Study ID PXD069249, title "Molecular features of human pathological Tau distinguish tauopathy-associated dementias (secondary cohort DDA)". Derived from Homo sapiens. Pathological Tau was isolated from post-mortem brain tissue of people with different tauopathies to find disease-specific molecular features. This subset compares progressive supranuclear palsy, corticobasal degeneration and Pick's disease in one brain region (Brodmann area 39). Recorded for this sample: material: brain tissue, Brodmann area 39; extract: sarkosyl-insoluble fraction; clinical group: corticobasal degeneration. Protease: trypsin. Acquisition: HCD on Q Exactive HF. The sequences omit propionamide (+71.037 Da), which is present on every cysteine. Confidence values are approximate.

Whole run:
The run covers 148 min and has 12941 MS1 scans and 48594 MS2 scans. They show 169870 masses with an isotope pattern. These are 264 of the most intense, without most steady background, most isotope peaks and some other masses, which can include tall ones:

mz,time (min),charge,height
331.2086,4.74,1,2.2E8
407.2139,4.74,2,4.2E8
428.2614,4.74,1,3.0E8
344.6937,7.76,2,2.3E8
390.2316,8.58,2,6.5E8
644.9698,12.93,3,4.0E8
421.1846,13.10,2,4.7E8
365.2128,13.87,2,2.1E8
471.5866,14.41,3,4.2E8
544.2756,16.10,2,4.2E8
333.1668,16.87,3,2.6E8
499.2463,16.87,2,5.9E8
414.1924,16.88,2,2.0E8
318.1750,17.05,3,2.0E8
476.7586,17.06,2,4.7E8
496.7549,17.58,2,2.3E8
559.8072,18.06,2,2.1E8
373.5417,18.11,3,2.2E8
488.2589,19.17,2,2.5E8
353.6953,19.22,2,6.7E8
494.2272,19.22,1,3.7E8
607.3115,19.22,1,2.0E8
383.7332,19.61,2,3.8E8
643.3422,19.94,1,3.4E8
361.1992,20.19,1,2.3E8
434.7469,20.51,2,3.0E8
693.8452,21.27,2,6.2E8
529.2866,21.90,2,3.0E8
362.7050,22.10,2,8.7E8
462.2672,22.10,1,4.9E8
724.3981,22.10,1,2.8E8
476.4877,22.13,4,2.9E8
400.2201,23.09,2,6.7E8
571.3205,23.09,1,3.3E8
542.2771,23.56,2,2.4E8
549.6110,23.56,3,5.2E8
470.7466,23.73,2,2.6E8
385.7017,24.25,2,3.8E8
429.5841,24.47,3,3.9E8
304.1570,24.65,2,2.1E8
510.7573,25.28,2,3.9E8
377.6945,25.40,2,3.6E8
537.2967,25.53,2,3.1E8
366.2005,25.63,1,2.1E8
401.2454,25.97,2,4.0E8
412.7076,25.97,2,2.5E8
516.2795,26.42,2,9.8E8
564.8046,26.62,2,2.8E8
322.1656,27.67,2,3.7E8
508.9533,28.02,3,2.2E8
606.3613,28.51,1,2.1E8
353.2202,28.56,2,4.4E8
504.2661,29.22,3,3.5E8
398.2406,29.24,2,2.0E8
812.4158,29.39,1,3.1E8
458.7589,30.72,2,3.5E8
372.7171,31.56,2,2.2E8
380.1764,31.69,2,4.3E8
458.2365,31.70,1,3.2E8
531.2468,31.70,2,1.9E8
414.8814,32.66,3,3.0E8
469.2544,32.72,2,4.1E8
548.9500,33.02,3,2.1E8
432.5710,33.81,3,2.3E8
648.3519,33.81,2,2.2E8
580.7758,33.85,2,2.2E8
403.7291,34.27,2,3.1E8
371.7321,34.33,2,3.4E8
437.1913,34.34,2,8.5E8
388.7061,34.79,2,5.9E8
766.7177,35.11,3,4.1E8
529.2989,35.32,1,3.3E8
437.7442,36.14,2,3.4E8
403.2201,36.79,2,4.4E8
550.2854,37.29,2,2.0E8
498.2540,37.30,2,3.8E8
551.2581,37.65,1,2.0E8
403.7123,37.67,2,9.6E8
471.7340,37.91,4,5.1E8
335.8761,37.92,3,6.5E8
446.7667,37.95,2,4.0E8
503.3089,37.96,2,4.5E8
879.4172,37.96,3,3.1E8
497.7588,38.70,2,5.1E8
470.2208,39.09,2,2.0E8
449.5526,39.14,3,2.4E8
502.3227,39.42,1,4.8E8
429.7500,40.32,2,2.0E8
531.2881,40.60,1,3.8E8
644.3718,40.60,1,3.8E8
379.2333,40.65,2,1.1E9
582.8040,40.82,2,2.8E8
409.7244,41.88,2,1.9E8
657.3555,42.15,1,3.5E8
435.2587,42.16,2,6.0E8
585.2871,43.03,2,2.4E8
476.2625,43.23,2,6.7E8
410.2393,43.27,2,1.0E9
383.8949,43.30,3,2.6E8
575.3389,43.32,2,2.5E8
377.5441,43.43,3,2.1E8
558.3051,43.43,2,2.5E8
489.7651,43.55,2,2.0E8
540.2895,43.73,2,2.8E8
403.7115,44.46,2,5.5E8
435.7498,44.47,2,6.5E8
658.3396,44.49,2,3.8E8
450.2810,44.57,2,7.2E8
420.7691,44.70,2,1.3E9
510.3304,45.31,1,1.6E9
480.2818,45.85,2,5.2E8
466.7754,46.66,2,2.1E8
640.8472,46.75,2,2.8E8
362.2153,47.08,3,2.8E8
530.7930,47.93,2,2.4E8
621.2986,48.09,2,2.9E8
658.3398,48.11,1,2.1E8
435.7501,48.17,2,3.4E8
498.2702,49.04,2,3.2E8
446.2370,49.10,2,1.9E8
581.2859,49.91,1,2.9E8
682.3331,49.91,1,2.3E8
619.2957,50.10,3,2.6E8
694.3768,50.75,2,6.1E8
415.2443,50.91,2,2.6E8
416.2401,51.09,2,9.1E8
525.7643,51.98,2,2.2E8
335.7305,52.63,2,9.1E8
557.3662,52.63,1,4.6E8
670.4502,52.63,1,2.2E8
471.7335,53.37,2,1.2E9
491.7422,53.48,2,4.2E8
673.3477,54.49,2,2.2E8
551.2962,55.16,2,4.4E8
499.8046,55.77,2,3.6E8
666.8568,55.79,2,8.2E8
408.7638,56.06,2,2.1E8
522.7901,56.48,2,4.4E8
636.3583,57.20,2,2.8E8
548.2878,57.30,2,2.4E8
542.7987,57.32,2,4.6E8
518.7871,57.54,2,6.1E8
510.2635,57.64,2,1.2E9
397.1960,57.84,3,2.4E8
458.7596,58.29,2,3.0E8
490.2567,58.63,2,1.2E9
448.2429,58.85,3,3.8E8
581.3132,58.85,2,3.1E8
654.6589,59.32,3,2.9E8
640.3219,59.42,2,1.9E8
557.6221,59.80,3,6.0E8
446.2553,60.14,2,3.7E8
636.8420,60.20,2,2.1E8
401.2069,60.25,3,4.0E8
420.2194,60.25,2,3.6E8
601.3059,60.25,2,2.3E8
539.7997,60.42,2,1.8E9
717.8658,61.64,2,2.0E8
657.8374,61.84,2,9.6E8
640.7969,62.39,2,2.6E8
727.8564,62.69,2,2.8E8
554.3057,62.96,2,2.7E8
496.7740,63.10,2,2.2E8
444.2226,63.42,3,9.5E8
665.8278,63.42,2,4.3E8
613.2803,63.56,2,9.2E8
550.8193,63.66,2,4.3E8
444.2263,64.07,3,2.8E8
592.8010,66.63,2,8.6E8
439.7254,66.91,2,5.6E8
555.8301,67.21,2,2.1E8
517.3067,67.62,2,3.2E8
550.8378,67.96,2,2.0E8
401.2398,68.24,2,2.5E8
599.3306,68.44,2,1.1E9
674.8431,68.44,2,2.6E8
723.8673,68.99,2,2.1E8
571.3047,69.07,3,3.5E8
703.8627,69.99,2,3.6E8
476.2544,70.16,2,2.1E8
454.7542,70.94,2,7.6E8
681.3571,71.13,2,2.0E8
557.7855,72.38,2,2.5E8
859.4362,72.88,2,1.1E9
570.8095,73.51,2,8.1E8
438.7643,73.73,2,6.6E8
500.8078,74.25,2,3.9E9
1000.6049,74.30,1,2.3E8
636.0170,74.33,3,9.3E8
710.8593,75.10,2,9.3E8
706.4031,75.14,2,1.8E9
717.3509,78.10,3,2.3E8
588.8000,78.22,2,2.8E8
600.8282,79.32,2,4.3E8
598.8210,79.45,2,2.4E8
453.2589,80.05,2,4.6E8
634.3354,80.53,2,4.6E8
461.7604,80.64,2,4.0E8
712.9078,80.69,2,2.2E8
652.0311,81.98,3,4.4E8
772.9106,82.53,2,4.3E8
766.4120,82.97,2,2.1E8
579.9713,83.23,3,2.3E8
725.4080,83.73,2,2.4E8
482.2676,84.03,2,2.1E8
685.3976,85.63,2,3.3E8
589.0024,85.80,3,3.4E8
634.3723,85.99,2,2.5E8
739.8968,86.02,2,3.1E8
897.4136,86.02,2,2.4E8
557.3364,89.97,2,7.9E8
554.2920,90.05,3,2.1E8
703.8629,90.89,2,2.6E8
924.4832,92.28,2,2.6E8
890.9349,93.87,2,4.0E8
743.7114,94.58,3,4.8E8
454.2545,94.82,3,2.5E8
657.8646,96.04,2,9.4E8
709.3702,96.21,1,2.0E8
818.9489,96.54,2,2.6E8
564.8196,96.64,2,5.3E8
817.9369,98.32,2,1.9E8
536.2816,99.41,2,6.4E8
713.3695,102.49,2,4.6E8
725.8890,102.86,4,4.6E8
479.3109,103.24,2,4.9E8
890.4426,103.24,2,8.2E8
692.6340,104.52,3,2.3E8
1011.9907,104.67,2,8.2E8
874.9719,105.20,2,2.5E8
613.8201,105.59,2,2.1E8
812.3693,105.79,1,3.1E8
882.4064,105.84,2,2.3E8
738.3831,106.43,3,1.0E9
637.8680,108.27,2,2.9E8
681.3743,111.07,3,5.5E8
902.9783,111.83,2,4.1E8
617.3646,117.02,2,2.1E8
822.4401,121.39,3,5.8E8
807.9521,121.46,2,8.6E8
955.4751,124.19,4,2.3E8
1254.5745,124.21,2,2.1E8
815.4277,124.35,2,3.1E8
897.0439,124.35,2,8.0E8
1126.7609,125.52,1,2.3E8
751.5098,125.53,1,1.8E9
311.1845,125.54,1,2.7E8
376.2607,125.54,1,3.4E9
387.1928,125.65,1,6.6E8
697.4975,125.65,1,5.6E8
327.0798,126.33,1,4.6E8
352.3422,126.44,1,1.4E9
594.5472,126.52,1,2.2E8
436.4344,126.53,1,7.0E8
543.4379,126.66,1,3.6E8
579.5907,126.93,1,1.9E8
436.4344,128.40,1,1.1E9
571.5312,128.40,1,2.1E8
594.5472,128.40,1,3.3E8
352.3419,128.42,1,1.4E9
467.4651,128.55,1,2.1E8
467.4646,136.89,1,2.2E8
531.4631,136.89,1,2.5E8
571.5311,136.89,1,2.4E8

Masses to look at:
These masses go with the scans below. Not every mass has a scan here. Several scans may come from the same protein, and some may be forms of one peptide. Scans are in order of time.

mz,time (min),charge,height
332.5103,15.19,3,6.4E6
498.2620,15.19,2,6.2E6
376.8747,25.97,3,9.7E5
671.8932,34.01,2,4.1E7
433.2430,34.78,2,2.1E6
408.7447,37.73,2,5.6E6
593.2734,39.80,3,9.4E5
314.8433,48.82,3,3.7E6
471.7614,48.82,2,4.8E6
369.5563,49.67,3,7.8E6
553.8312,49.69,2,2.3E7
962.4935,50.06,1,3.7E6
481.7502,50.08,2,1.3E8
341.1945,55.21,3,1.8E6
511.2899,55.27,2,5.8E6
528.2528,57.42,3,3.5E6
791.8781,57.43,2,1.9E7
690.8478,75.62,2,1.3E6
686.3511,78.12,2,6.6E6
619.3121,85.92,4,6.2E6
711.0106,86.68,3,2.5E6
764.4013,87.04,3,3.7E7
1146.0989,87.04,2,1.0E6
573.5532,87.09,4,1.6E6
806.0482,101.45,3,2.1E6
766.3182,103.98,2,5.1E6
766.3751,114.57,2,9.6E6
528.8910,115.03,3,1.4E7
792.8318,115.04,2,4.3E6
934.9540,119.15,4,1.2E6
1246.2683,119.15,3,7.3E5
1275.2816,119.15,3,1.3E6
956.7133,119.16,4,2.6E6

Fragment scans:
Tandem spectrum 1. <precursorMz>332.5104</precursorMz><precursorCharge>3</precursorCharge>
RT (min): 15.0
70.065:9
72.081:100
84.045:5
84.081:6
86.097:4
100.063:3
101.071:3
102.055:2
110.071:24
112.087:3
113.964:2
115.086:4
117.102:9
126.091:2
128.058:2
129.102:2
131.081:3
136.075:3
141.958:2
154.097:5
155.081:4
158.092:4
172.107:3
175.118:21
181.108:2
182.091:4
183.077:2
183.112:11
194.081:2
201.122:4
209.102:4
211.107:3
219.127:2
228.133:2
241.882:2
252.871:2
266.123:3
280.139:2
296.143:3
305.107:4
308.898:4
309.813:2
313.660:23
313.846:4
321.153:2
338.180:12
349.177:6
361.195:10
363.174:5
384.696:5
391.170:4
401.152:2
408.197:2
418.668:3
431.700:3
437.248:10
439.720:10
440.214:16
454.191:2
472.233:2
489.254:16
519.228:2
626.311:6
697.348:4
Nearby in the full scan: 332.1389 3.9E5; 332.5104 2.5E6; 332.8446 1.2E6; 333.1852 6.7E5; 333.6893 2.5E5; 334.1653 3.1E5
Peptide matches:
#1 VQAAHQWR [99%]
Assignments: 72.08 is immonium V, 110.07 is immonium H, 313.66 is y4²⁺, 175.12 is y1, 440.21 is y7-NH3²⁺, 489.25 is y3, 361.20 is y2, 626.31 is y4, 349.18 is y5²⁺, 84.05 is immonium Q-NH3, 384.70 is y6²⁺, 697.35 is y5, 158.09 is y1-NH3, 209.10 is int. AH, 101.07 is immonium Q, 211.11 is b2-NH3, 112.09 is immonium R-NH3, 266.12 is int. HQ, 228.13 is b2, 181.11 is int. AH-CO, 280.14 is int. AAH, 408.20 is int. QAAH

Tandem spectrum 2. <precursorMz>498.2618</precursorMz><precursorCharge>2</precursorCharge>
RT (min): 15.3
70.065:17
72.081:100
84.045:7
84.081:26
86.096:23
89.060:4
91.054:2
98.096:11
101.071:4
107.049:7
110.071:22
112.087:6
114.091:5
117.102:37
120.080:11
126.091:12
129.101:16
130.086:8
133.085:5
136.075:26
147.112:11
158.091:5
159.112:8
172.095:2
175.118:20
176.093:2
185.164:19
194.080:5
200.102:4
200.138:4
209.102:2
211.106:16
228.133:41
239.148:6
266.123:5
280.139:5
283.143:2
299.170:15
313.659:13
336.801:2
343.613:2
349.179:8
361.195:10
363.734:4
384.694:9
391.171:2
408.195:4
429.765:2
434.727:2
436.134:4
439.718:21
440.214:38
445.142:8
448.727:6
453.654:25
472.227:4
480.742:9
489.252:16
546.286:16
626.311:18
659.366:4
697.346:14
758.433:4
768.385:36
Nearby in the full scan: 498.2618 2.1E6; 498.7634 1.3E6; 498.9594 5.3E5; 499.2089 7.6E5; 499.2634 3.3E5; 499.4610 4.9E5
Same neutral mass as scan 1, at another charge and at about the same time. The peaks in common include scan 1's y1, y2, y3, y4, y4²⁺, y5, y5²⁺ and y6²⁺.
Peptide matches:
#1 VQAAHQWR [99%]
Assignments: 72.08 is immonium V, 228.13 is b2, 440.21 is y7-NH3²⁺, 768.39 is y6, 110.07 is immonium H, 175.12 is y1, 626.31 is y4, 211.11 is b2-NH3, 489.25 is y3, 299.17 is b3, 697.35 is y5, 313.66 is y4²⁺, 361.20 is y2, 384.69 is y6²⁺, 349.18 is y5²⁺, 84.05 is immonium Q-NH3, 448.73 is y7²⁺, 112.09 is immonium R-NH3, 266.12 is int. HQ, 158.09 is y1-NH3, 280.14 is int. AAH, 101.07 is immonium Q, 408.20 is int. QAAH, 200.10 is int. QA, 200.14 is a2, 472.23 is y3-NH3, 209.10 is int. AH

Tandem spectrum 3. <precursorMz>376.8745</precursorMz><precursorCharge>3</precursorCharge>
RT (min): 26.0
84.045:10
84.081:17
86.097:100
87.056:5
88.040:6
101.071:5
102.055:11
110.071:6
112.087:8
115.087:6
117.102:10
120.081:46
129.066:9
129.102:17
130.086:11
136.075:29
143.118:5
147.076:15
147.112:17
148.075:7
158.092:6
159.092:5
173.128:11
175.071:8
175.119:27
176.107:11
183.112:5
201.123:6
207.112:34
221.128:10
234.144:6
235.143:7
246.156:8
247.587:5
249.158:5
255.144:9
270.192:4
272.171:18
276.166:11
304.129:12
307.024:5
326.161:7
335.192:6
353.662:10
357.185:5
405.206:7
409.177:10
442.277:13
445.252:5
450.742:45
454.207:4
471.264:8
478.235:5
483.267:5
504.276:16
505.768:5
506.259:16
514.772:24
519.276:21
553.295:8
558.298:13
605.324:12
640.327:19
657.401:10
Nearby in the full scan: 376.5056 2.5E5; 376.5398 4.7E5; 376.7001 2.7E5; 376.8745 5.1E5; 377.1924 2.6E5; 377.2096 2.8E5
Peptide matches:
#1 RLSNTDGLPR [99%]
Assignments: 86.10 is immonium L/I, 175.12 is y1, 272.17 is y2, 442.28 is y4, 255.14 is y2-NH3, 112.09 is immonium R-NH3, 471.26 is b4, 88.04 is immonium D, 158.09 is y1-NH3, 87.06 is immonium N, 270.19 is b2

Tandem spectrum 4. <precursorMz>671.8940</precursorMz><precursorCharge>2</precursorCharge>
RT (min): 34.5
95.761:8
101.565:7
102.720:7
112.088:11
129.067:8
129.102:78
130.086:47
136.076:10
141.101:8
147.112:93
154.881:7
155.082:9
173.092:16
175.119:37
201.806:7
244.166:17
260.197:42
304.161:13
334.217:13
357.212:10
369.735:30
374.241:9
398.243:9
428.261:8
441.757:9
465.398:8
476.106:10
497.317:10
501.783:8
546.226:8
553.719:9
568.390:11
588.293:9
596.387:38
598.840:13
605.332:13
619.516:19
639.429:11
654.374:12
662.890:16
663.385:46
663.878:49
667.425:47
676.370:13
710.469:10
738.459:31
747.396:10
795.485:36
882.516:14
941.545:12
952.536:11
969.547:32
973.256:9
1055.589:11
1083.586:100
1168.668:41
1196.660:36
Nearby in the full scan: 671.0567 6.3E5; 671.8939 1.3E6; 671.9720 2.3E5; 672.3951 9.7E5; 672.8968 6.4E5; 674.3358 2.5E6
Peptide matches:
#1 RVIQVAAGSSNLK [99%]
Assignments: 1083.59 is b11, 147.11 is y1, 129.10 is y1-H2O, 130.09 is y1-NH3, 667.43 is b6, 663.39 is p-NH3²⁺, 260.20 is y2, 1168.67 is y12-H2O, 596.39 is b5, 1196.66 is b12, 795.49 is b8, 969.55 is b10, 738.46 is b7, 369.74 is b7²⁺, 662.89 is p-H2O²⁺, 882.52 is b9, 676.37 is y7, 334.22 is b6²⁺, 598.84 is b12²⁺, 605.33 is y6, 941.55 is a10, 568.39 is a5, 952.54 is b10-NH3, 1055.59 is a11, 112.09 is immonium R-NH3, 639.43 is a6, 747.40 is y8, 357.21 is y3-NH3, 497.32 is b4, 710.47 is a7, 441.76 is b9²⁺, 398.24 is b8²⁺, 374.24 is y3, 588.29 is y6-NH3, 129.07 is int. AG

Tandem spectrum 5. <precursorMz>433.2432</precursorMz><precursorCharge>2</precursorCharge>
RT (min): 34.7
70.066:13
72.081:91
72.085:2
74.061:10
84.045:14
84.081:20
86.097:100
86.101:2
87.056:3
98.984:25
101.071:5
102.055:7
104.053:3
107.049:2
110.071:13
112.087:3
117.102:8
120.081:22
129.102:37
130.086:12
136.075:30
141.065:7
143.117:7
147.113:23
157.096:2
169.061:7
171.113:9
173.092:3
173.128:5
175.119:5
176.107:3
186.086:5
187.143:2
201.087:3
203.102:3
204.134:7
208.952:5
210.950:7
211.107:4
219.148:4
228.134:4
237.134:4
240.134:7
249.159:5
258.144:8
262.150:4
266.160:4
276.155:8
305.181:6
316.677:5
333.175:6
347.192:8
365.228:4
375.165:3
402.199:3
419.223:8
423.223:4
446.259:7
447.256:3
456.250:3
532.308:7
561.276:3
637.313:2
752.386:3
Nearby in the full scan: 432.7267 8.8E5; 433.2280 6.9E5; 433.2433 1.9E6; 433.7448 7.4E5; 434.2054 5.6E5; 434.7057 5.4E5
Peptide matches:
#1 LGYINTGK [99%]
Assignments: 86.10 is immonium L/I, 129.10 is y1-H2O, 136.08 is immonium Y, 147.11 is y1, 84.08 is immonium K-NH3, 130.09 is y1-NH3, 74.06 is immonium T, 171.11 is b2, 419.22 is y4, 258.14 is y5-NH3²⁺, 143.12 is a2, 532.31 is y5, 204.13 is y2, 305.18 is y3, 752.39 is y7, 402.20 is y4-NH3, 87.06 is immonium N, 447.26 is b4

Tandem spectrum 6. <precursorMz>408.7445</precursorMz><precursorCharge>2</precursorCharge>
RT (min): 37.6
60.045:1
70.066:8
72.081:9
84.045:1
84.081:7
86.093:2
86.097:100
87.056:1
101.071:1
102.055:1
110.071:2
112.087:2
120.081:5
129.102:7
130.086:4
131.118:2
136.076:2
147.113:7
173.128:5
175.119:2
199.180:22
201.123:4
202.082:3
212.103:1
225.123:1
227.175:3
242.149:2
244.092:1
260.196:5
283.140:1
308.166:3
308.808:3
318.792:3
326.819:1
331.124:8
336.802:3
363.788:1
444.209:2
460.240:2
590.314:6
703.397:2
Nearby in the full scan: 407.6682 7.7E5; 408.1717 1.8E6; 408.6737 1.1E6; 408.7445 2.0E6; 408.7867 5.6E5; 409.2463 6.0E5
Peptide matches:
#1 LLSNELK [95%]
Assignments: 86.10 is immonium L/I, 199.18 is a2, 331.12 is int. SNE, 147.11 is y1, 129.10 is y1-H2O, 84.08 is immonium K-NH3, 590.31 is y5, 260.20 is y2, 173.13 is int. LS-CO, 201.12 is int. LS, 130.09 is y1-NH3, 227.18 is b2, 202.08 is int. SN, 444.21 is int. LSNE, 703.40 is y6, 244.09 is int. NE, 84.05 is immonium E-H2O, 102.06 is immonium E, 87.06 is immonium N, 60.05 is immonium S

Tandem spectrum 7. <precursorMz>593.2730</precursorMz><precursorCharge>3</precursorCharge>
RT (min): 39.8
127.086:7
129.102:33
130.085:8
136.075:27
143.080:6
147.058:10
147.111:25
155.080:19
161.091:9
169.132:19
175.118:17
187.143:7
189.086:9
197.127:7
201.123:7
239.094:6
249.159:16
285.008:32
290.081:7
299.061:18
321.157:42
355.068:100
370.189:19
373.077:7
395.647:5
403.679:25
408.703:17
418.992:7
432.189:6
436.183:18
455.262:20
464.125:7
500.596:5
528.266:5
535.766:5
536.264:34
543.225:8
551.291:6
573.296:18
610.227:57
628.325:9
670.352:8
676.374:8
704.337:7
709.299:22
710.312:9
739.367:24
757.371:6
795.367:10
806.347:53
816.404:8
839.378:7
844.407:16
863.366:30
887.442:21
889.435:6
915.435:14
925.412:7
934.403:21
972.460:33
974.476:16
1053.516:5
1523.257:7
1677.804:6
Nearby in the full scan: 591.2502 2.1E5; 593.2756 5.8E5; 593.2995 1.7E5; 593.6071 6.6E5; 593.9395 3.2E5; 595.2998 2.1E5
Peptide matches:
#1 TSIRDPCAGPVCDCK [99%]
Assignments: 610.23 is y4, 806.35 is y6, 321.16 is y2, 972.46 is b9, 129.10 is y1-H2O, 863.37 is y7, 147.11 is y1, 403.68 is y6²⁺, 709.30 is y5, 934.40 is y8, 887.44 is a8, 169.13 is int. PV-CO, 155.08 is int. GP, 573.30 is b5, 436.18 is y3, 844.41 is b7, 915.44 is b8, 795.37 is y13²⁺, 161.09 is a2, 189.09 is b2, 816.40 is a7, 670.35 is b6, 130.09 is y1-NH3, 197.13 is int. PV, 201.12 is int. SI, 464.13 is int. CDC, 127.09 is int. GP-CO, 290.08 is int. CD, 432.19 is y7²⁺

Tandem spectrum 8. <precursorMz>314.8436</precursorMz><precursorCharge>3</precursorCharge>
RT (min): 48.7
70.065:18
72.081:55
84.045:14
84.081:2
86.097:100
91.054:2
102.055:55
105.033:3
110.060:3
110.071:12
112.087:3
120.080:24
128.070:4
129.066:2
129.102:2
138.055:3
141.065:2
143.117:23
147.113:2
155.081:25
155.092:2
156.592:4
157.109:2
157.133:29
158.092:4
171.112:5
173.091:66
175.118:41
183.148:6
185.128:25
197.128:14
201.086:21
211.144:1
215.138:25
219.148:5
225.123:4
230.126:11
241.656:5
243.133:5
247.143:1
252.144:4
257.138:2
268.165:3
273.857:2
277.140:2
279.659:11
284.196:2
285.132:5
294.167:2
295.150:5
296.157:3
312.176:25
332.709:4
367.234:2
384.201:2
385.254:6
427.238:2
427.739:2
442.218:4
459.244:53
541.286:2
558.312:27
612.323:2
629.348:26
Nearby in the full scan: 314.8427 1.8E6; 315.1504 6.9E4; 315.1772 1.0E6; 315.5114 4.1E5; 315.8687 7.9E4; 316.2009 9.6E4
Peptide matches:
#1 AELAVFHR [99%]
Assignments: 86.10 is immonium L/I, 173.09 is a2, 102.06 is immonium E, 72.08 is immonium V, 459.24 is y3, 175.12 is y1, 157.13 is int. LA-CO, 558.31 is y4, 629.35 is y5, 215.14 is int. EL-CO, 312.18 is y2, 185.13 is int. LA, 120.08 is immonium F, 143.12 is int. AV-CO, 201.09 is b2, 84.05 is immonium E-H2O, 110.07 is immonium H, 279.66 is y4²⁺, 230.13 is y3²⁺, 171.11 is int. AV, 285.13 is int. FH, 295.15 is y2-NH3, 243.13 is int. EL, 219.15 is int. VF-CO, 158.09 is y1-NH3, 442.22 is y3-NH3, 225.12 is int. EL-H2O, 156.59 is y2²⁺, 296.16 is b3-H2O, 112.09 is immonium R-NH3, 612.32 is y5-NH3, 294.17 is y2-H2O, 427.74 is y7-H2O²⁺+i, 427.24 is y7-H2O²⁺, 541.29 is y4-NH3, 284.20 is int. LAV, 157.11 is y1-H2O, 257.14 is int. FH-CO, 384.20 is int. VFH, 247.14 is int. VF

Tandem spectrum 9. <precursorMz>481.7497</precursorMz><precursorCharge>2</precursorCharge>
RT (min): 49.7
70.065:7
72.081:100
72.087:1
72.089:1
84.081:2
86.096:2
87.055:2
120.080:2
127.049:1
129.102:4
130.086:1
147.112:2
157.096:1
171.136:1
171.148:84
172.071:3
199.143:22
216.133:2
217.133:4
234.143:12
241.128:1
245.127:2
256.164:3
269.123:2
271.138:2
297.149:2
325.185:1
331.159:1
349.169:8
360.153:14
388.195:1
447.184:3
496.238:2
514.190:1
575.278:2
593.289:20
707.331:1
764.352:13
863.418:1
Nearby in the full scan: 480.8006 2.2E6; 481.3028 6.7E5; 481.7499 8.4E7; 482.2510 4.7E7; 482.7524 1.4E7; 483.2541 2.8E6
Peptide matches:
#1 VVGNPFDSK [99%]
Assignments: 72.08 is immonium V, 171.15 is a2, 199.14 is b2, 593.29 is y5, 360.15 is int. PFD, 764.35 is y7, 234.14 is y2, 349.17 is y3, 70.07 is immonium P, 129.10 is y1-H2O, 217.13 is int. PF-CO, 256.16 is b3, 447.18 is int. PFDS, 172.07 is int. GN, 84.08 is immonium K-NH3, 575.28 is y5-H2O, 245.13 is int. PF, 271.14 is int. VGN, 269.12 is int. GNP, 147.11 is y1, 120.08 is immonium F, 87.06 is immonium N, 496.24 is y4, 216.13 is y2-H2O, 297.15 is y5²⁺, 863.42 is y8, 157.10 is int. VG, 707.33 is y6, 130.09 is y1-NH3, 331.16 is y3-H2O

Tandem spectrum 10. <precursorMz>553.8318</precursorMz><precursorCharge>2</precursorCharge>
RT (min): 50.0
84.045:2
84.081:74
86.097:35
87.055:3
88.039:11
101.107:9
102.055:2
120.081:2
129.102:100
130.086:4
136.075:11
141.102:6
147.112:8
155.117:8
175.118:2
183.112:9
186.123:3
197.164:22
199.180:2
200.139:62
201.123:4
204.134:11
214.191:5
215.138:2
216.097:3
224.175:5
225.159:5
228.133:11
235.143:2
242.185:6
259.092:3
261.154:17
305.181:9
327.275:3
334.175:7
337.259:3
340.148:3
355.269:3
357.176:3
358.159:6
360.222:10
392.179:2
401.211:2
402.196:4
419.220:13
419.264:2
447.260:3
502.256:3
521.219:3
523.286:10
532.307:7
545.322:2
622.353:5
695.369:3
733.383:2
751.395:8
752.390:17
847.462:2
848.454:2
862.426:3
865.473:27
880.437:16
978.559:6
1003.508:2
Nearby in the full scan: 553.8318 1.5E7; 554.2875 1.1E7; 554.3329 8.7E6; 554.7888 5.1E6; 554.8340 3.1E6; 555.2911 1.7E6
Compared with scan 5, this peptide measures about 241.18 Da heavier. The peaks in common include scan 5's y1, y2, y3, y4, y5 and y7.
Peptide matches:
#1 KILGYINTGK [99%]
Assignments: 129.10 is y1-H2O, 84.08 is immonium K-NH3, 86.10 is immonium L/I, 865.47 is y8, 752.39 is y7, 419.22 is y4, 136.08 is immonium Y, 204.13 is y2, 305.18 is y3, 101.11 is a1, 147.11 is y1, 334.18 is int. LGY, 532.31 is y5, 242.19 is b2, 978.56 is y9, 224.18 is b2-H2O, 214.19 is a2, 225.16 is b2-NH3, 130.09 is y1-NH3, 402.20 is y4-NH3, 337.26 is b3-H2O, 355.27 is b3, 695.37 is y6, 186.12 is y2-H2O, 87.06 is immonium N, 327.28 is a3, 447.26 is int. ILGY, 848.45 is y8-NH3, 847.46 is y8-H2O, 401.21 is y4-H2O, 545.32 is p-NH3²⁺
Apparently also in the isolation window: NIEEVYVGGK, charge 2, m/z 554.29; its peaks: 228.13 is b2, 261.15 is y3, 357.18 is b3, 360.22 is y4, 523.29 is y5, 622.35 is y6, 751.40 is y7, 880.44 is y8

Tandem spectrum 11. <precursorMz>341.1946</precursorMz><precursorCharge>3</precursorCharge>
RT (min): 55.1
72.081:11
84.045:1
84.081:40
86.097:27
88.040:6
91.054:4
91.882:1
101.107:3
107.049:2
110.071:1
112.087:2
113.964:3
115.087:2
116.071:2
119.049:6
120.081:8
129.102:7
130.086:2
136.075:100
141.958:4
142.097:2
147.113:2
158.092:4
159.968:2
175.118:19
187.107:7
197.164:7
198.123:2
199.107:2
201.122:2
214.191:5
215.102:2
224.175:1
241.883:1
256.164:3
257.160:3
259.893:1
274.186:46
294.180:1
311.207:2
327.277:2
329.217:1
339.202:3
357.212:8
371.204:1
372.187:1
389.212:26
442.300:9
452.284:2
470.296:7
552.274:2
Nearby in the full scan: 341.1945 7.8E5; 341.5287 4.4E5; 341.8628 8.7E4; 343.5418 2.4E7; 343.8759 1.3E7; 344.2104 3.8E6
Peptide matches:
#1 KIDLYDVR [99%]
Assignments: 136.08 is immonium Y, 274.19 is y2, 84.08 is immonium K-NH3, 86.10 is immonium L/I, 389.21 is y3, 175.12 is y1, 72.08 is immonium V, 442.30 is a4, 357.21 is b3, 470.30 is b4, 187.11 is int. DV-CO, 88.04 is immonium D, 214.19 is a2, 158.09 is y1-NH3, 101.11 is a1, 257.16 is y2-NH3, 339.20 is b3-H2O, 215.10 is int. DV, 552.27 is y4, 112.09 is immonium R-NH3, 452.28 is b4-H2O, 371.20 is y3-H2O, 372.19 is y3-NH3, 329.22 is a3, 224.18 is b2-H2O

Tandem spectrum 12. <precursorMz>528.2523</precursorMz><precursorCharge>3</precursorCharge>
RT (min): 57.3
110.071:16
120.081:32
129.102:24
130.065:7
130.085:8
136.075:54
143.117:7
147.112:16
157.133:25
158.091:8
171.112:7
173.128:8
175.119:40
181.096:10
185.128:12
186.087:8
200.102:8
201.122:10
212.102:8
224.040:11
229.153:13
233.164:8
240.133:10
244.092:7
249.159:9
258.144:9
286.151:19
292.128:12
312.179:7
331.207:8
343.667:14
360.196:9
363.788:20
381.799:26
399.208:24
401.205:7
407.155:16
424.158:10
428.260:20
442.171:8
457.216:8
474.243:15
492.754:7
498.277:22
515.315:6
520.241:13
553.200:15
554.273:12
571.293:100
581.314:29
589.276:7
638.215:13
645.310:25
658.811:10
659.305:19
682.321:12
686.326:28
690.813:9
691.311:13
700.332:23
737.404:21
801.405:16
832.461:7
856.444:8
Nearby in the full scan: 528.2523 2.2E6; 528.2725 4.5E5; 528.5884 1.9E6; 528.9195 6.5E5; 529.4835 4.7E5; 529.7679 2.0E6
Peptide matches:
#1 YQDLYTVEPNNAR [99%]
Assignments: 571.29 is y5, 136.08 is immonium Y, 175.12 is y1, 700.33 is y6, 286.15 is y5²⁺, 407.16 is b3, 474.24 is y4, 520.24 is b4, 682.32 is y6-H2O, 292.13 is b2, 554.27 is y5-NH3, 360.20 is y3, 158.09 is y1-NH3, 457.22 is y4-NH3

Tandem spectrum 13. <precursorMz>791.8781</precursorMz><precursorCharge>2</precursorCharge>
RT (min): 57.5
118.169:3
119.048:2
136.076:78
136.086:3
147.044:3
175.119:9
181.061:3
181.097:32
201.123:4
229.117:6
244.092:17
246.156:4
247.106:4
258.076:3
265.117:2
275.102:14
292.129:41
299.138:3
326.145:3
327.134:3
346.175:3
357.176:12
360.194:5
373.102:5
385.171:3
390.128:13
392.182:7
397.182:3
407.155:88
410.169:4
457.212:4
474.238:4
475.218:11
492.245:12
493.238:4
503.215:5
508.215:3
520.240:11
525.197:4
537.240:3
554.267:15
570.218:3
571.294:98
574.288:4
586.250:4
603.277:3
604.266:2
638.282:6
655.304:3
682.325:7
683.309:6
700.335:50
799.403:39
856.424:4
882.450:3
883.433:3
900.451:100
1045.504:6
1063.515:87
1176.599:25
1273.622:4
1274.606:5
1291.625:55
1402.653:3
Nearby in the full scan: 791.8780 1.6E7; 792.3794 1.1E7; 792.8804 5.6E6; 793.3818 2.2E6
The same neutral mass as scan 12, in a different charge state and at about the same time. Shared peaks include scan 12's b2, b3, b4, y1, y3, y4, y5 and y6.
Peptide matches:
#1 YQDLYTVEPNNAR [99%]
Assignments: 900.45 is y8, 571.29 is y5, 407.16 is b3, 1063.52 is y9, 136.08 is immonium Y, 1291.63 is y11, 700.34 is y6, 292.13 is b2, 799.40 is y7, 1176.60 is y10, 244.09 is int. QD, 554.27 is y5-NH3, 275.10 is b2-NH3, 390.13 is b3-NH3, 357.18 is int. QDL, 492.25 is a4, 520.24 is b4, 175.12 is y1, 392.18 is int. DLY, 682.33 is y6-H2O, 683.31 is b5, 229.12 is int. DL, 1045.50 is y9-H2O, 503.22 is b4-NH3, 360.19 is y3, 1274.61 is y11-NH3, 201.12 is int. TV, 1273.62 is y11-H2O, 247.11 is int. YT-H2O, 246.16 is y2, 457.21 is y4-NH3, 474.24 is y4, 655.30 is a5, 397.18 is int. PNNA, 326.15 is int. PNN, 1402.65 is y12-NH3, 265.12 is int. YT

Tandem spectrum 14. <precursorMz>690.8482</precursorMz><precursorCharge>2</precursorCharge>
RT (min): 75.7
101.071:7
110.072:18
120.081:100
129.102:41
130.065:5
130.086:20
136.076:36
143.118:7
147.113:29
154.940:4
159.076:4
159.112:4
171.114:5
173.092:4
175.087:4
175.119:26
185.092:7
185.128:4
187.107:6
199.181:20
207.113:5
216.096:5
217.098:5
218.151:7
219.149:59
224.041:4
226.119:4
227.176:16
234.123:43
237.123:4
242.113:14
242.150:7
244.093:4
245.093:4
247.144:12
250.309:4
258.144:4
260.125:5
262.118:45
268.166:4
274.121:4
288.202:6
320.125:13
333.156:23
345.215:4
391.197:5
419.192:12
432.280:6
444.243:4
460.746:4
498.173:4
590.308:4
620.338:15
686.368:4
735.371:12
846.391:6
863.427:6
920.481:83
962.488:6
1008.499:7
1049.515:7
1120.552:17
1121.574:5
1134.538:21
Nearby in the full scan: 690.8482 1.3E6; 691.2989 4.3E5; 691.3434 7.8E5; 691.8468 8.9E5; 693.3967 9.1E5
Peptide matches:
#1 VFGDVQDGMTIAK [99%]
Assignments: 120.08 is immonium F, 219.15 is a2, 129.10 is y1-H2O, 147.11 is y1, 1134.54 is y11, 130.09 is y1-NH3, 620.34 is y6, 320.13 is int. FGD, 247.14 is b2, 735.37 is y7, 419.19 is b4, 218.15 is y2, 101.07 is immonium Q, 863.43 is y8, 962.49 is y9, 432.28 is y4, 846.39 is y8-NH3, 391.20 is a4

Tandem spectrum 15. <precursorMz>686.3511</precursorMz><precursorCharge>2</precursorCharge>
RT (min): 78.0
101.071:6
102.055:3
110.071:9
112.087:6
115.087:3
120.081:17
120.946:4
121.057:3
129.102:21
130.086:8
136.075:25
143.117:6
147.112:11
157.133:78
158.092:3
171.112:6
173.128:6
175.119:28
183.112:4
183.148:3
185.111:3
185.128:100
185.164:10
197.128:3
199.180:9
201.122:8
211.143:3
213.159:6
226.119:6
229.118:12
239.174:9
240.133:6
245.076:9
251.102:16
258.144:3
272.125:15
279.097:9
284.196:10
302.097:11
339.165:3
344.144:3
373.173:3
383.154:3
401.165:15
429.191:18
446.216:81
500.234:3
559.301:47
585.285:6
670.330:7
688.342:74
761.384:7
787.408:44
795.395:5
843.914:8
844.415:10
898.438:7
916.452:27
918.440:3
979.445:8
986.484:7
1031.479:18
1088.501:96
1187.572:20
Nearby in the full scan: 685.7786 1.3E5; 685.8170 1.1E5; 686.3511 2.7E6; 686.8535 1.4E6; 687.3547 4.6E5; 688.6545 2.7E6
Peptide matches:
#1 ALVGDEVELPCR [99%]
Assignments: 185.13 is b2, 1088.50 is y9, 446.22 is y3, 157.13 is a2, 688.34 is y5, 559.30 is y4, 787.41 is y6, 175.12 is y1, 916.45 is y7, 1187.57 is y10, 429.19 is y3-NH3, 1031.48 is y8, 401.17 is int. VGDE, 272.13 is int. VGD, 229.12 is int. EV, 302.10 is int. GDE, 185.16 is int. LV-CO, 284.20 is b3, 245.08 is int. DE, 201.12 is int. EV-CO, 898.44 is y7-H2O, 670.33 is y5-H2O, 213.16 is int. LV, 585.29 is b6, 112.09 is immonium R-NH3, 211.14 is int. LP, 183.15 is int. LP-CO, 158.09 is y1-NH3, 102.06 is immonium E, 344.14 is int. DEV

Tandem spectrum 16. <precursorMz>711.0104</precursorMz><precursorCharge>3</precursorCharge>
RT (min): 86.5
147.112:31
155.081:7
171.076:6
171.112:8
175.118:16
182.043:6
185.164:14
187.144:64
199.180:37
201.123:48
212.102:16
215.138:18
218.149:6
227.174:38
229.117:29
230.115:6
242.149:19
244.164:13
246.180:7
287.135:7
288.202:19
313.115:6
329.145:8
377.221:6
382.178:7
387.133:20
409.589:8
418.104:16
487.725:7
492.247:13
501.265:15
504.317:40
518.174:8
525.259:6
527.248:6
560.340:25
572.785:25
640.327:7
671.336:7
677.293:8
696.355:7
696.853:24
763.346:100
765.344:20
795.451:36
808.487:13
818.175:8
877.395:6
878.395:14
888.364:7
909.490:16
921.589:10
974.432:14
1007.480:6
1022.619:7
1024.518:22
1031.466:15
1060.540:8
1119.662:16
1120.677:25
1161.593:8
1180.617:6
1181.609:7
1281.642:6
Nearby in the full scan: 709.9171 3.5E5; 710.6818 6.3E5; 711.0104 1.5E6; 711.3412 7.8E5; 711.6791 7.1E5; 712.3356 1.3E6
Peptide matches:
#1 LLIQAEQTSDGPNPCDMVK selected as M+1 [90%]
#2 LLIQAEQ(deam)TSDGPNPCDMVK [5%]
The 1 Da shift has two readings: isotope or deamidation.
Assignments, assuming the first: 763.35 is y6, 227.17 is b2, 199.18 is a2, 147.11 is y1, 387.13 is int. PCD, 1031.47 is y9, 878.40 is y7+i, 974.43 is y8, 492.25 is y4, 518.17 is int. PCDM, 329.15 is int. QAE, 246.18 is y2, 382.18 is y6²⁺, 487.73 is y8²⁺, 877.40 is y7, 377.22 is y3

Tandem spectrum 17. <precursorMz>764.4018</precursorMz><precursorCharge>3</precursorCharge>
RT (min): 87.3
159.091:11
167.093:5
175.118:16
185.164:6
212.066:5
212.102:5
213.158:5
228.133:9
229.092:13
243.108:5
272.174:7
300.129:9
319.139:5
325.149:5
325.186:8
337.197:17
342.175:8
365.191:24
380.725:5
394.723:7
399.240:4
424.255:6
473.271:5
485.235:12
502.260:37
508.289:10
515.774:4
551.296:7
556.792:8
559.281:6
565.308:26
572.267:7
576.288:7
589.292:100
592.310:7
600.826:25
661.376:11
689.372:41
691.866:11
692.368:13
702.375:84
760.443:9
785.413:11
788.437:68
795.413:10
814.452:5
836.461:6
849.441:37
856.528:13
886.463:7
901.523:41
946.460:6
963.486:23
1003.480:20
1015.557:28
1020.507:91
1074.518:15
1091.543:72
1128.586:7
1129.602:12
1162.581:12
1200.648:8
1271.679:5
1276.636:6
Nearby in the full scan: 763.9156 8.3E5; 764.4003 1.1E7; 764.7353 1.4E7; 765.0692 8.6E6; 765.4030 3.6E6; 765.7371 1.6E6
Peptide matches:
#1 VAGHPNIVINNAAGNFISPTER [99%]
Assignments: 589.29 is y5, 1020.51 is y9, 702.38 is y6, 1091.54 is y10, 788.44 is b8, 901.52 is b9, 689.37 is b7, 502.26 is y4, 849.44 is y7, 1015.56 is b10, 565.31 is b11²⁺, 600.83 is b12²⁺, 365.19 is b4, 963.49 is y8, 1003.48 is y9-NH3, 337.20 is a4, 175.12 is y1, 1074.52 is y10-NH3, 229.09 is int. NN, 1129.60 is b11, 485.24 is y4-NH3, 1162.58 is y11, 661.38 is a7, 508.29 is b10²⁺, 795.41 is b16²⁺, 760.44 is a8, 300.13 is int. NNA, 228.13 is b3, 556.79 is b11-NH3²⁺, 342.18 is int. INN, 325.19 is int. PNI, 1200.65 is b12, 572.27 is y5-NH3, 576.29 is b6, 394.72 is b8²⁺, 592.31 is b12-NH3²⁺, 886.46 is b18-H2O²⁺, 185.16 is int. IV-CO, 946.46 is y8-NH3, 424.26 is int. PNIV, 319.14 is int. GNF, 243.11 is int. AGN, 212.10 is int. PN, 1271.68 is b13, 213.16 is int. IV

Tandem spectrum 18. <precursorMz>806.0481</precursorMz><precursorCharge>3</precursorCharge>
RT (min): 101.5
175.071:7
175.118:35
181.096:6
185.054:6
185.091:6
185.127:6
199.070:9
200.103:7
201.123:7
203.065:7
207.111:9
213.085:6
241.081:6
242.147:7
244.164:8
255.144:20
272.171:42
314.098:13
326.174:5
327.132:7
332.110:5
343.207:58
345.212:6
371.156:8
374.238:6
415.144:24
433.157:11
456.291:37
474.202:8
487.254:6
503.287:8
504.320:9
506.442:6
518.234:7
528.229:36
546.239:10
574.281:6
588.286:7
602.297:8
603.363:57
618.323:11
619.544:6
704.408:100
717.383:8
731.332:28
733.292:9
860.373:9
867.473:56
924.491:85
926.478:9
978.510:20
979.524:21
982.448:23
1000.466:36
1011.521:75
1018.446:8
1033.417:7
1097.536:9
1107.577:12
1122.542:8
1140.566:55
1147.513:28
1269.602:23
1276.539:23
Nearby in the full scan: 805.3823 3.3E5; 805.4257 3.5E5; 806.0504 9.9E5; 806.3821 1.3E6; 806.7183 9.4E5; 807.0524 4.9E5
Peptide matches:
#1 DSETLKPDNFEESGYTFIAPR [99%]
Assignments: 704.41 is y6, 924.49 is y8, 1011.52 is y9, 343.21 is y3, 603.36 is y5, 867.47 is y7, 1140.57 is y10, 272.17 is y2, 456.29 is y4, 528.23 is b5-H2O, 1000.47 is b9, 175.12 is y1, 1147.51 is b10, 415.14 is b4-H2O, 982.45 is b9-H2O, 1269.60 is y11, 255.14 is y2-NH3, 314.10 is b3-H2O, 433.16 is b4, 546.24 is b5, 1122.54 is y10-H2O, 175.07 is a2, 203.07 is b2, 213.09 is int. PD, 185.09 is int. PD-CO, 185.05 is b2-H2O, 185.13 is int. IA, 332.11 is b3

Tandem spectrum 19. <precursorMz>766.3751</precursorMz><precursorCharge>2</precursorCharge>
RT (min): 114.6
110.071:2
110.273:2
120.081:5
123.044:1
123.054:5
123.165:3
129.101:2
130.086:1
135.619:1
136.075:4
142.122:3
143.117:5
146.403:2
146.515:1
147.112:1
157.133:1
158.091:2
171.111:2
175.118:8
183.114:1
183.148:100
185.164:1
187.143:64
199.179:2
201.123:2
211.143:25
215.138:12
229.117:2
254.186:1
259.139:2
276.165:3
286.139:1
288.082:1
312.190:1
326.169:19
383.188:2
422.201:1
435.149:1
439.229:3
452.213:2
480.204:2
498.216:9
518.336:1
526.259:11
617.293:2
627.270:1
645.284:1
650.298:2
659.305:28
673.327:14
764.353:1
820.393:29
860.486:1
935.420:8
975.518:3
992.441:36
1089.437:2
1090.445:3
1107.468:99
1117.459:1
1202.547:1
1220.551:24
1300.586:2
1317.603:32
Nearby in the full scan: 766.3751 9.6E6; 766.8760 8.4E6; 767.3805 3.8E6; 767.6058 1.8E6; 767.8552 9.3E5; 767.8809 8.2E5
Peptide matches:
#1 TIPIDGDFFSYTR [99%]
Assignments: 183.15 is int. IP-CO, 1107.47 is y9, 187.14 is a2, 992.44 is y8, 1317.60 is y11, 820.39 is y6, 659.31 is y11²⁺, 211.14 is int. IP, 1220.55 is y10, 326.17 is int. PID, 673.33 is y5, 215.14 is b2, 526.26 is y4, 498.22 is int. PIDGD, 175.12 is y1, 935.42 is y7, 120.08 is immonium F, 136.08 is immonium Y, 439.23 is y3, 276.17 is y2, 1090.45 is y9-NH3, 650.30 is y11-H2O²⁺, 383.19 is int. PIDG, 229.12 is int. ID, 259.14 is y2-NH3, 1300.59 is y11-NH3, 201.12 is int. ID-CO, 158.09 is y1-NH3, 288.08 is int. DGD, 645.28 is int. PIDGDF, 435.15 is int. DGDF, 1202.55 is y10-H2O, 286.14 is int. IDG, 422.20 is y3-NH3, 312.19 is b3

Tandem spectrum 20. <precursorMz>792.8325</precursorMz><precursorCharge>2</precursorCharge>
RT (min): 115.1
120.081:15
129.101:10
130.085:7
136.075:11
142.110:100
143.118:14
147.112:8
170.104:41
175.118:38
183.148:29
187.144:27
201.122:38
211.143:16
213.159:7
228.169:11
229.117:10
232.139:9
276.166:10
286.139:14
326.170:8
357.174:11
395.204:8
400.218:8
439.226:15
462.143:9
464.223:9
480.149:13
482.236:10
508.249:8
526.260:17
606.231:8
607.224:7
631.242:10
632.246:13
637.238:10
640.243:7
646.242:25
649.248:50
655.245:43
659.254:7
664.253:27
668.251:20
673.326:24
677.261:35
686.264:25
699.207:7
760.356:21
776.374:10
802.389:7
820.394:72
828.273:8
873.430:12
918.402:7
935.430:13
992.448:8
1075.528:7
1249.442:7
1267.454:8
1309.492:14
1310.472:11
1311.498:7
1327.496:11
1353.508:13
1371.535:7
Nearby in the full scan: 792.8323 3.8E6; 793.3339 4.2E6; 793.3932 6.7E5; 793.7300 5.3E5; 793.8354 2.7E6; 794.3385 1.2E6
Relative to scan 19, this peptide measures about 52.91 Da heavier. Shared peaks include that scan's y1, y2, y3, y4, y5, y6, y7 and y8.
Peptide matches:
#1 TIPIDGDFFSYTR, carrying an iron(III) ion in place of three protons (+52.911 Da) at an undetermined site [90%]
Assignments: 820.39 is y6, 175.12 is y1, 187.14 is a2, 673.33 is y5, 526.26 is y4, 439.23 is y3, 120.08 is immonium F, 1309.49 is b11, 1353.51 is y11-NH3, 935.43 is y7, 136.08 is immonium Y, 276.17 is y2, 637.24 is y10²⁺, 508.25 is y4-H2O, 992.45 is y8, 918.40 is y7-NH3, 802.39 is y6-H2O

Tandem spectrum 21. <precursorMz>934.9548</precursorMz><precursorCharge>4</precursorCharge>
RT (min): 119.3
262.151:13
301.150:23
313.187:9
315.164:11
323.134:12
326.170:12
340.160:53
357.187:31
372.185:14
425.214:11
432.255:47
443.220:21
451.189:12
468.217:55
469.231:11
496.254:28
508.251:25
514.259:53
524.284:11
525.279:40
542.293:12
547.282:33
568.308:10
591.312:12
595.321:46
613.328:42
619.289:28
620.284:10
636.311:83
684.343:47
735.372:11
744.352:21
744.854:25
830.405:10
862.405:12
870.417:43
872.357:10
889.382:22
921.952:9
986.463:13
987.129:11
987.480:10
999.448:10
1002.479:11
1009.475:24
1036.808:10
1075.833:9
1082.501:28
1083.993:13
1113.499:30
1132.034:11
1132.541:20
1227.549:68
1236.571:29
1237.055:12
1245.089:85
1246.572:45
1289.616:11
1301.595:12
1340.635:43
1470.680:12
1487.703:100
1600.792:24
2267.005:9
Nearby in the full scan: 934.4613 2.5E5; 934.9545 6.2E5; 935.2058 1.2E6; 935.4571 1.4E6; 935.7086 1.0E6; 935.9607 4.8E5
Peptide matches:
#1 AAATQAVPAPNQQPEVFCNQIFINNEWHDAVSR [99%]
Assignments: 1487.70 is y12, 1245.09 is y20²⁺, 636.31 is int. PAPNQQ, 1227.55 is y10, 468.22 is int. PNQQ, 514.26 is b6, 340.16 is int. PNQ, 432.26 is y4, 684.34 is y6, 595.32 is b7-H2O, 1340.64 is y11, 870.42 is y7, 613.33 is b7, 547.28 is y5, 1113.50 is y9, 1236.57 is y20-NH3²⁺, 1082.50 is y17²⁺, 496.25 is b6-H2O, 744.85 is y12²⁺+i, 508.25 is int. PAPNQ, 1600.79 is y13, 301.15 is int. ATQ, 744.35 is y12²⁺, 443.22 is b5, 1132.54 is y18²⁺+i, 372.19 is int. AATQ, 262.15 is y2, 326.17 is int. PEV, 1470.68 is y12-NH3, 315.16 is b4, 425.21 is b5-H2O, 1132.03 is y18²⁺, 830.41 is y20³⁺, 999.45 is y8, 921.95 is y15²⁺

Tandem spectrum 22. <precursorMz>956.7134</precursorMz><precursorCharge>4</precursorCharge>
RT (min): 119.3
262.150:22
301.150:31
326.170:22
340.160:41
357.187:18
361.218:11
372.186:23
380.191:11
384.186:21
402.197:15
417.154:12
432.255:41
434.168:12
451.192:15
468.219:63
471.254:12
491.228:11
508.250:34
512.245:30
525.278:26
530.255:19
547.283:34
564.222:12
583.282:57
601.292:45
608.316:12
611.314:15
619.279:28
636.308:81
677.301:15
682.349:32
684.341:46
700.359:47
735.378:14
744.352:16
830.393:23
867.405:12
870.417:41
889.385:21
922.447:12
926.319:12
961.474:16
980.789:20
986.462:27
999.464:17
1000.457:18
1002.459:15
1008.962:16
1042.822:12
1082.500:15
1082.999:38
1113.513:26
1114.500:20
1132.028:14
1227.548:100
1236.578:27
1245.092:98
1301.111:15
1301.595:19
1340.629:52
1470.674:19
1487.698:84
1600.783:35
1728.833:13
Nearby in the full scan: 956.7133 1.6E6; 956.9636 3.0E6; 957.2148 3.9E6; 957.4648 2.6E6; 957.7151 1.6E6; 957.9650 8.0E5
Relative to scan 21, the neutral mass is about 87.03 Da heavier. The two peak together, so the shorter may have broken off the longer in the ion source. The peaks in common include that scan's y11, y12, y12²⁺, y13, y17²⁺, y18²⁺, y20²⁺ and y20³⁺. Moved by the same mass: that scan's b4 to 402.20 (b5 here), b5 to 530.26 (b6 here), b6 to 601.29 (b7 here), b7 to 700.36 (b8 here).
Peptide matches:
#1 SAAATQAVPAPNQQPEVFCNQIFINNEWHDAVSR [99%]
Assignments: 1227.55 is y10, 1245.09 is y20²⁺, 1487.70 is y12, 636.31 is int. PAPNQQ, 468.22 is int. PNQQ, 583.28 is b7-H2O, 1340.63 is y11, 700.36 is b8, 684.34 is y6, 601.29 is b7, 432.26 is y4, 340.16 is int. PNQ, 870.42 is y7, 1083.00 is y17²⁺+i, 1600.78 is y13, 547.28 is y5, 508.25 is int. PAPNQ, 682.35 is b8-H2O, 301.15 is b4, 512.25 is b6-H2O, 1236.58 is y20-NH3²⁺, 1113.51 is y9, 830.39 is y20³⁺, 372.19 is int. AATQ, 326.17 is int. PEV, 262.15 is y2, 384.19 is b5-H2O, 1470.67 is y12-NH3, 530.26 is b6, 1000.46 is y16-NH3²⁺, 999.46 is y8, 1008.96 is y16²⁺, 744.35 is y12²⁺, 1082.50 is y17²⁺, 402.20 is b5, 1132.03 is y18²⁺, 1728.83 is y14, 417.15 is int. CNQ, 564.22 is int. FCNQ, 491.23 is y8-H2O²⁺, 361.22 is y3, 380.19 is int. PAPN

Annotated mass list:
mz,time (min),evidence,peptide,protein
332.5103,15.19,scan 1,VQAAHQWR,CACNA2D1
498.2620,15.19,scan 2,VQAAHQWR,CACNA2D1
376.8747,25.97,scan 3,RLSNTDGLPR,MAN2C1
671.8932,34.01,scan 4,RVIQVAAGSSNLK,ALDH2
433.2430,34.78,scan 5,LGYINTGK,ALDH2
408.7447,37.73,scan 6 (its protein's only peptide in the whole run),LLSNELK,TPM3 (rests on one peptide)
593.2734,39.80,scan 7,TSIRDPCAGPVCDCK,CACNA2D1
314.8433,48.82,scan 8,AELAVFHR,MAN2C1
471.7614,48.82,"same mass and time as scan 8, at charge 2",AELAVFHR,MAN2C1
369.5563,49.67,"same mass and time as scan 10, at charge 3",KILGYINTGK,ALDH2
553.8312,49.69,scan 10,KILGYINTGK,ALDH2
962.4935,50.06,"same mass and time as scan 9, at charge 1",VVGNPFDSK,ALDH2
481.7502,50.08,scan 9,VVGNPFDSK,ALDH2
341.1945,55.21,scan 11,KIDLYDVR,CACNA2D1 (or a close relative)
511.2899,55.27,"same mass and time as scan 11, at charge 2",KIDLYDVR,CACNA2D1 (or a close relative)
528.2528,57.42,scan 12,YQDLYTVEPNNAR,CACNA2D1
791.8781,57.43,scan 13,YQDLYTVEPNNAR,CACNA2D1
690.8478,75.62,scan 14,VFGDVQDGMTIAK,ALDH2
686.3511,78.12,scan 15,ALVGDEVELPCR,MOG
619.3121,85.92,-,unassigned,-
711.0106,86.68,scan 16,LLIQAEQTSDGPNPCDMVK selected as M+1,CACNA2D1
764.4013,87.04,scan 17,VAGHPNIVINNAAGNFISPTER,DECR1
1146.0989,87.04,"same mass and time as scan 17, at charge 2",VAGHPNIVINNAAGNFISPTER,DECR1
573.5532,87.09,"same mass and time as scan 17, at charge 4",VAGHPNIVINNAAGNFISPTER,DECR1
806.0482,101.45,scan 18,DSETLKPDNFEESGYTFIAPR,a variant or close relative of CACNA2D1
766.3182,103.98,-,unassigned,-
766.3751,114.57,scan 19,TIPIDGDFFSYTR,ALDH2
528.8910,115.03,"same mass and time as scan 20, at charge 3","TIPIDGDFFSYTR and an iron(III) ion in place of three protons (+52.911 Da), position not fixed by the fragments",ALDH2
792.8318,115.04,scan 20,TIPIDGDFFSYTR + an iron(III) ion in place of three protons (+52.911 Da) (site open),ALDH2
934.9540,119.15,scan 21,AAATQAVPAPNQQPEVFCNQIFINNEWHDAVSR,ALDH2
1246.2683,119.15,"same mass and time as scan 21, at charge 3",AAATQAVPAPNQQPEVFCNQIFINNEWHDAVSR,ALDH2
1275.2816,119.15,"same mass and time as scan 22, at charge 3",SAAATQAVPAPNQQPEVFCNQIFINNEWHDAVSR,ALDH2
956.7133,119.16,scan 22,SAAATQAVPAPNQQPEVFCNQIFINNEWHDAVSR,ALDH2

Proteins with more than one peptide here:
- Scans 1, 2, 7, 11, 12, 13, 16 and 18: 6 peptides of Voltage-dependent calcium channel subunit alpha-2/delta-1 (CACNA2D1, P54289) or of its close relatives.
- Scans 3 and 8: 2 peptides of Alpha-mannosidase 2C1 (MAN2C1, Q9NTJ4). These scans cover residues 176-183 and 478-487 of its 1040 residues.
- Scans 4, 5, 9, 10, 14, 19, 20, 21 and 22: 8 peptides of Aldehyde dehydrogenase, mitochondrial (ALDH2, P05091). These scans cover residues 18-51, 160-172, 268-280, 347-355, 369-378 and 402-414 of its 517 residues.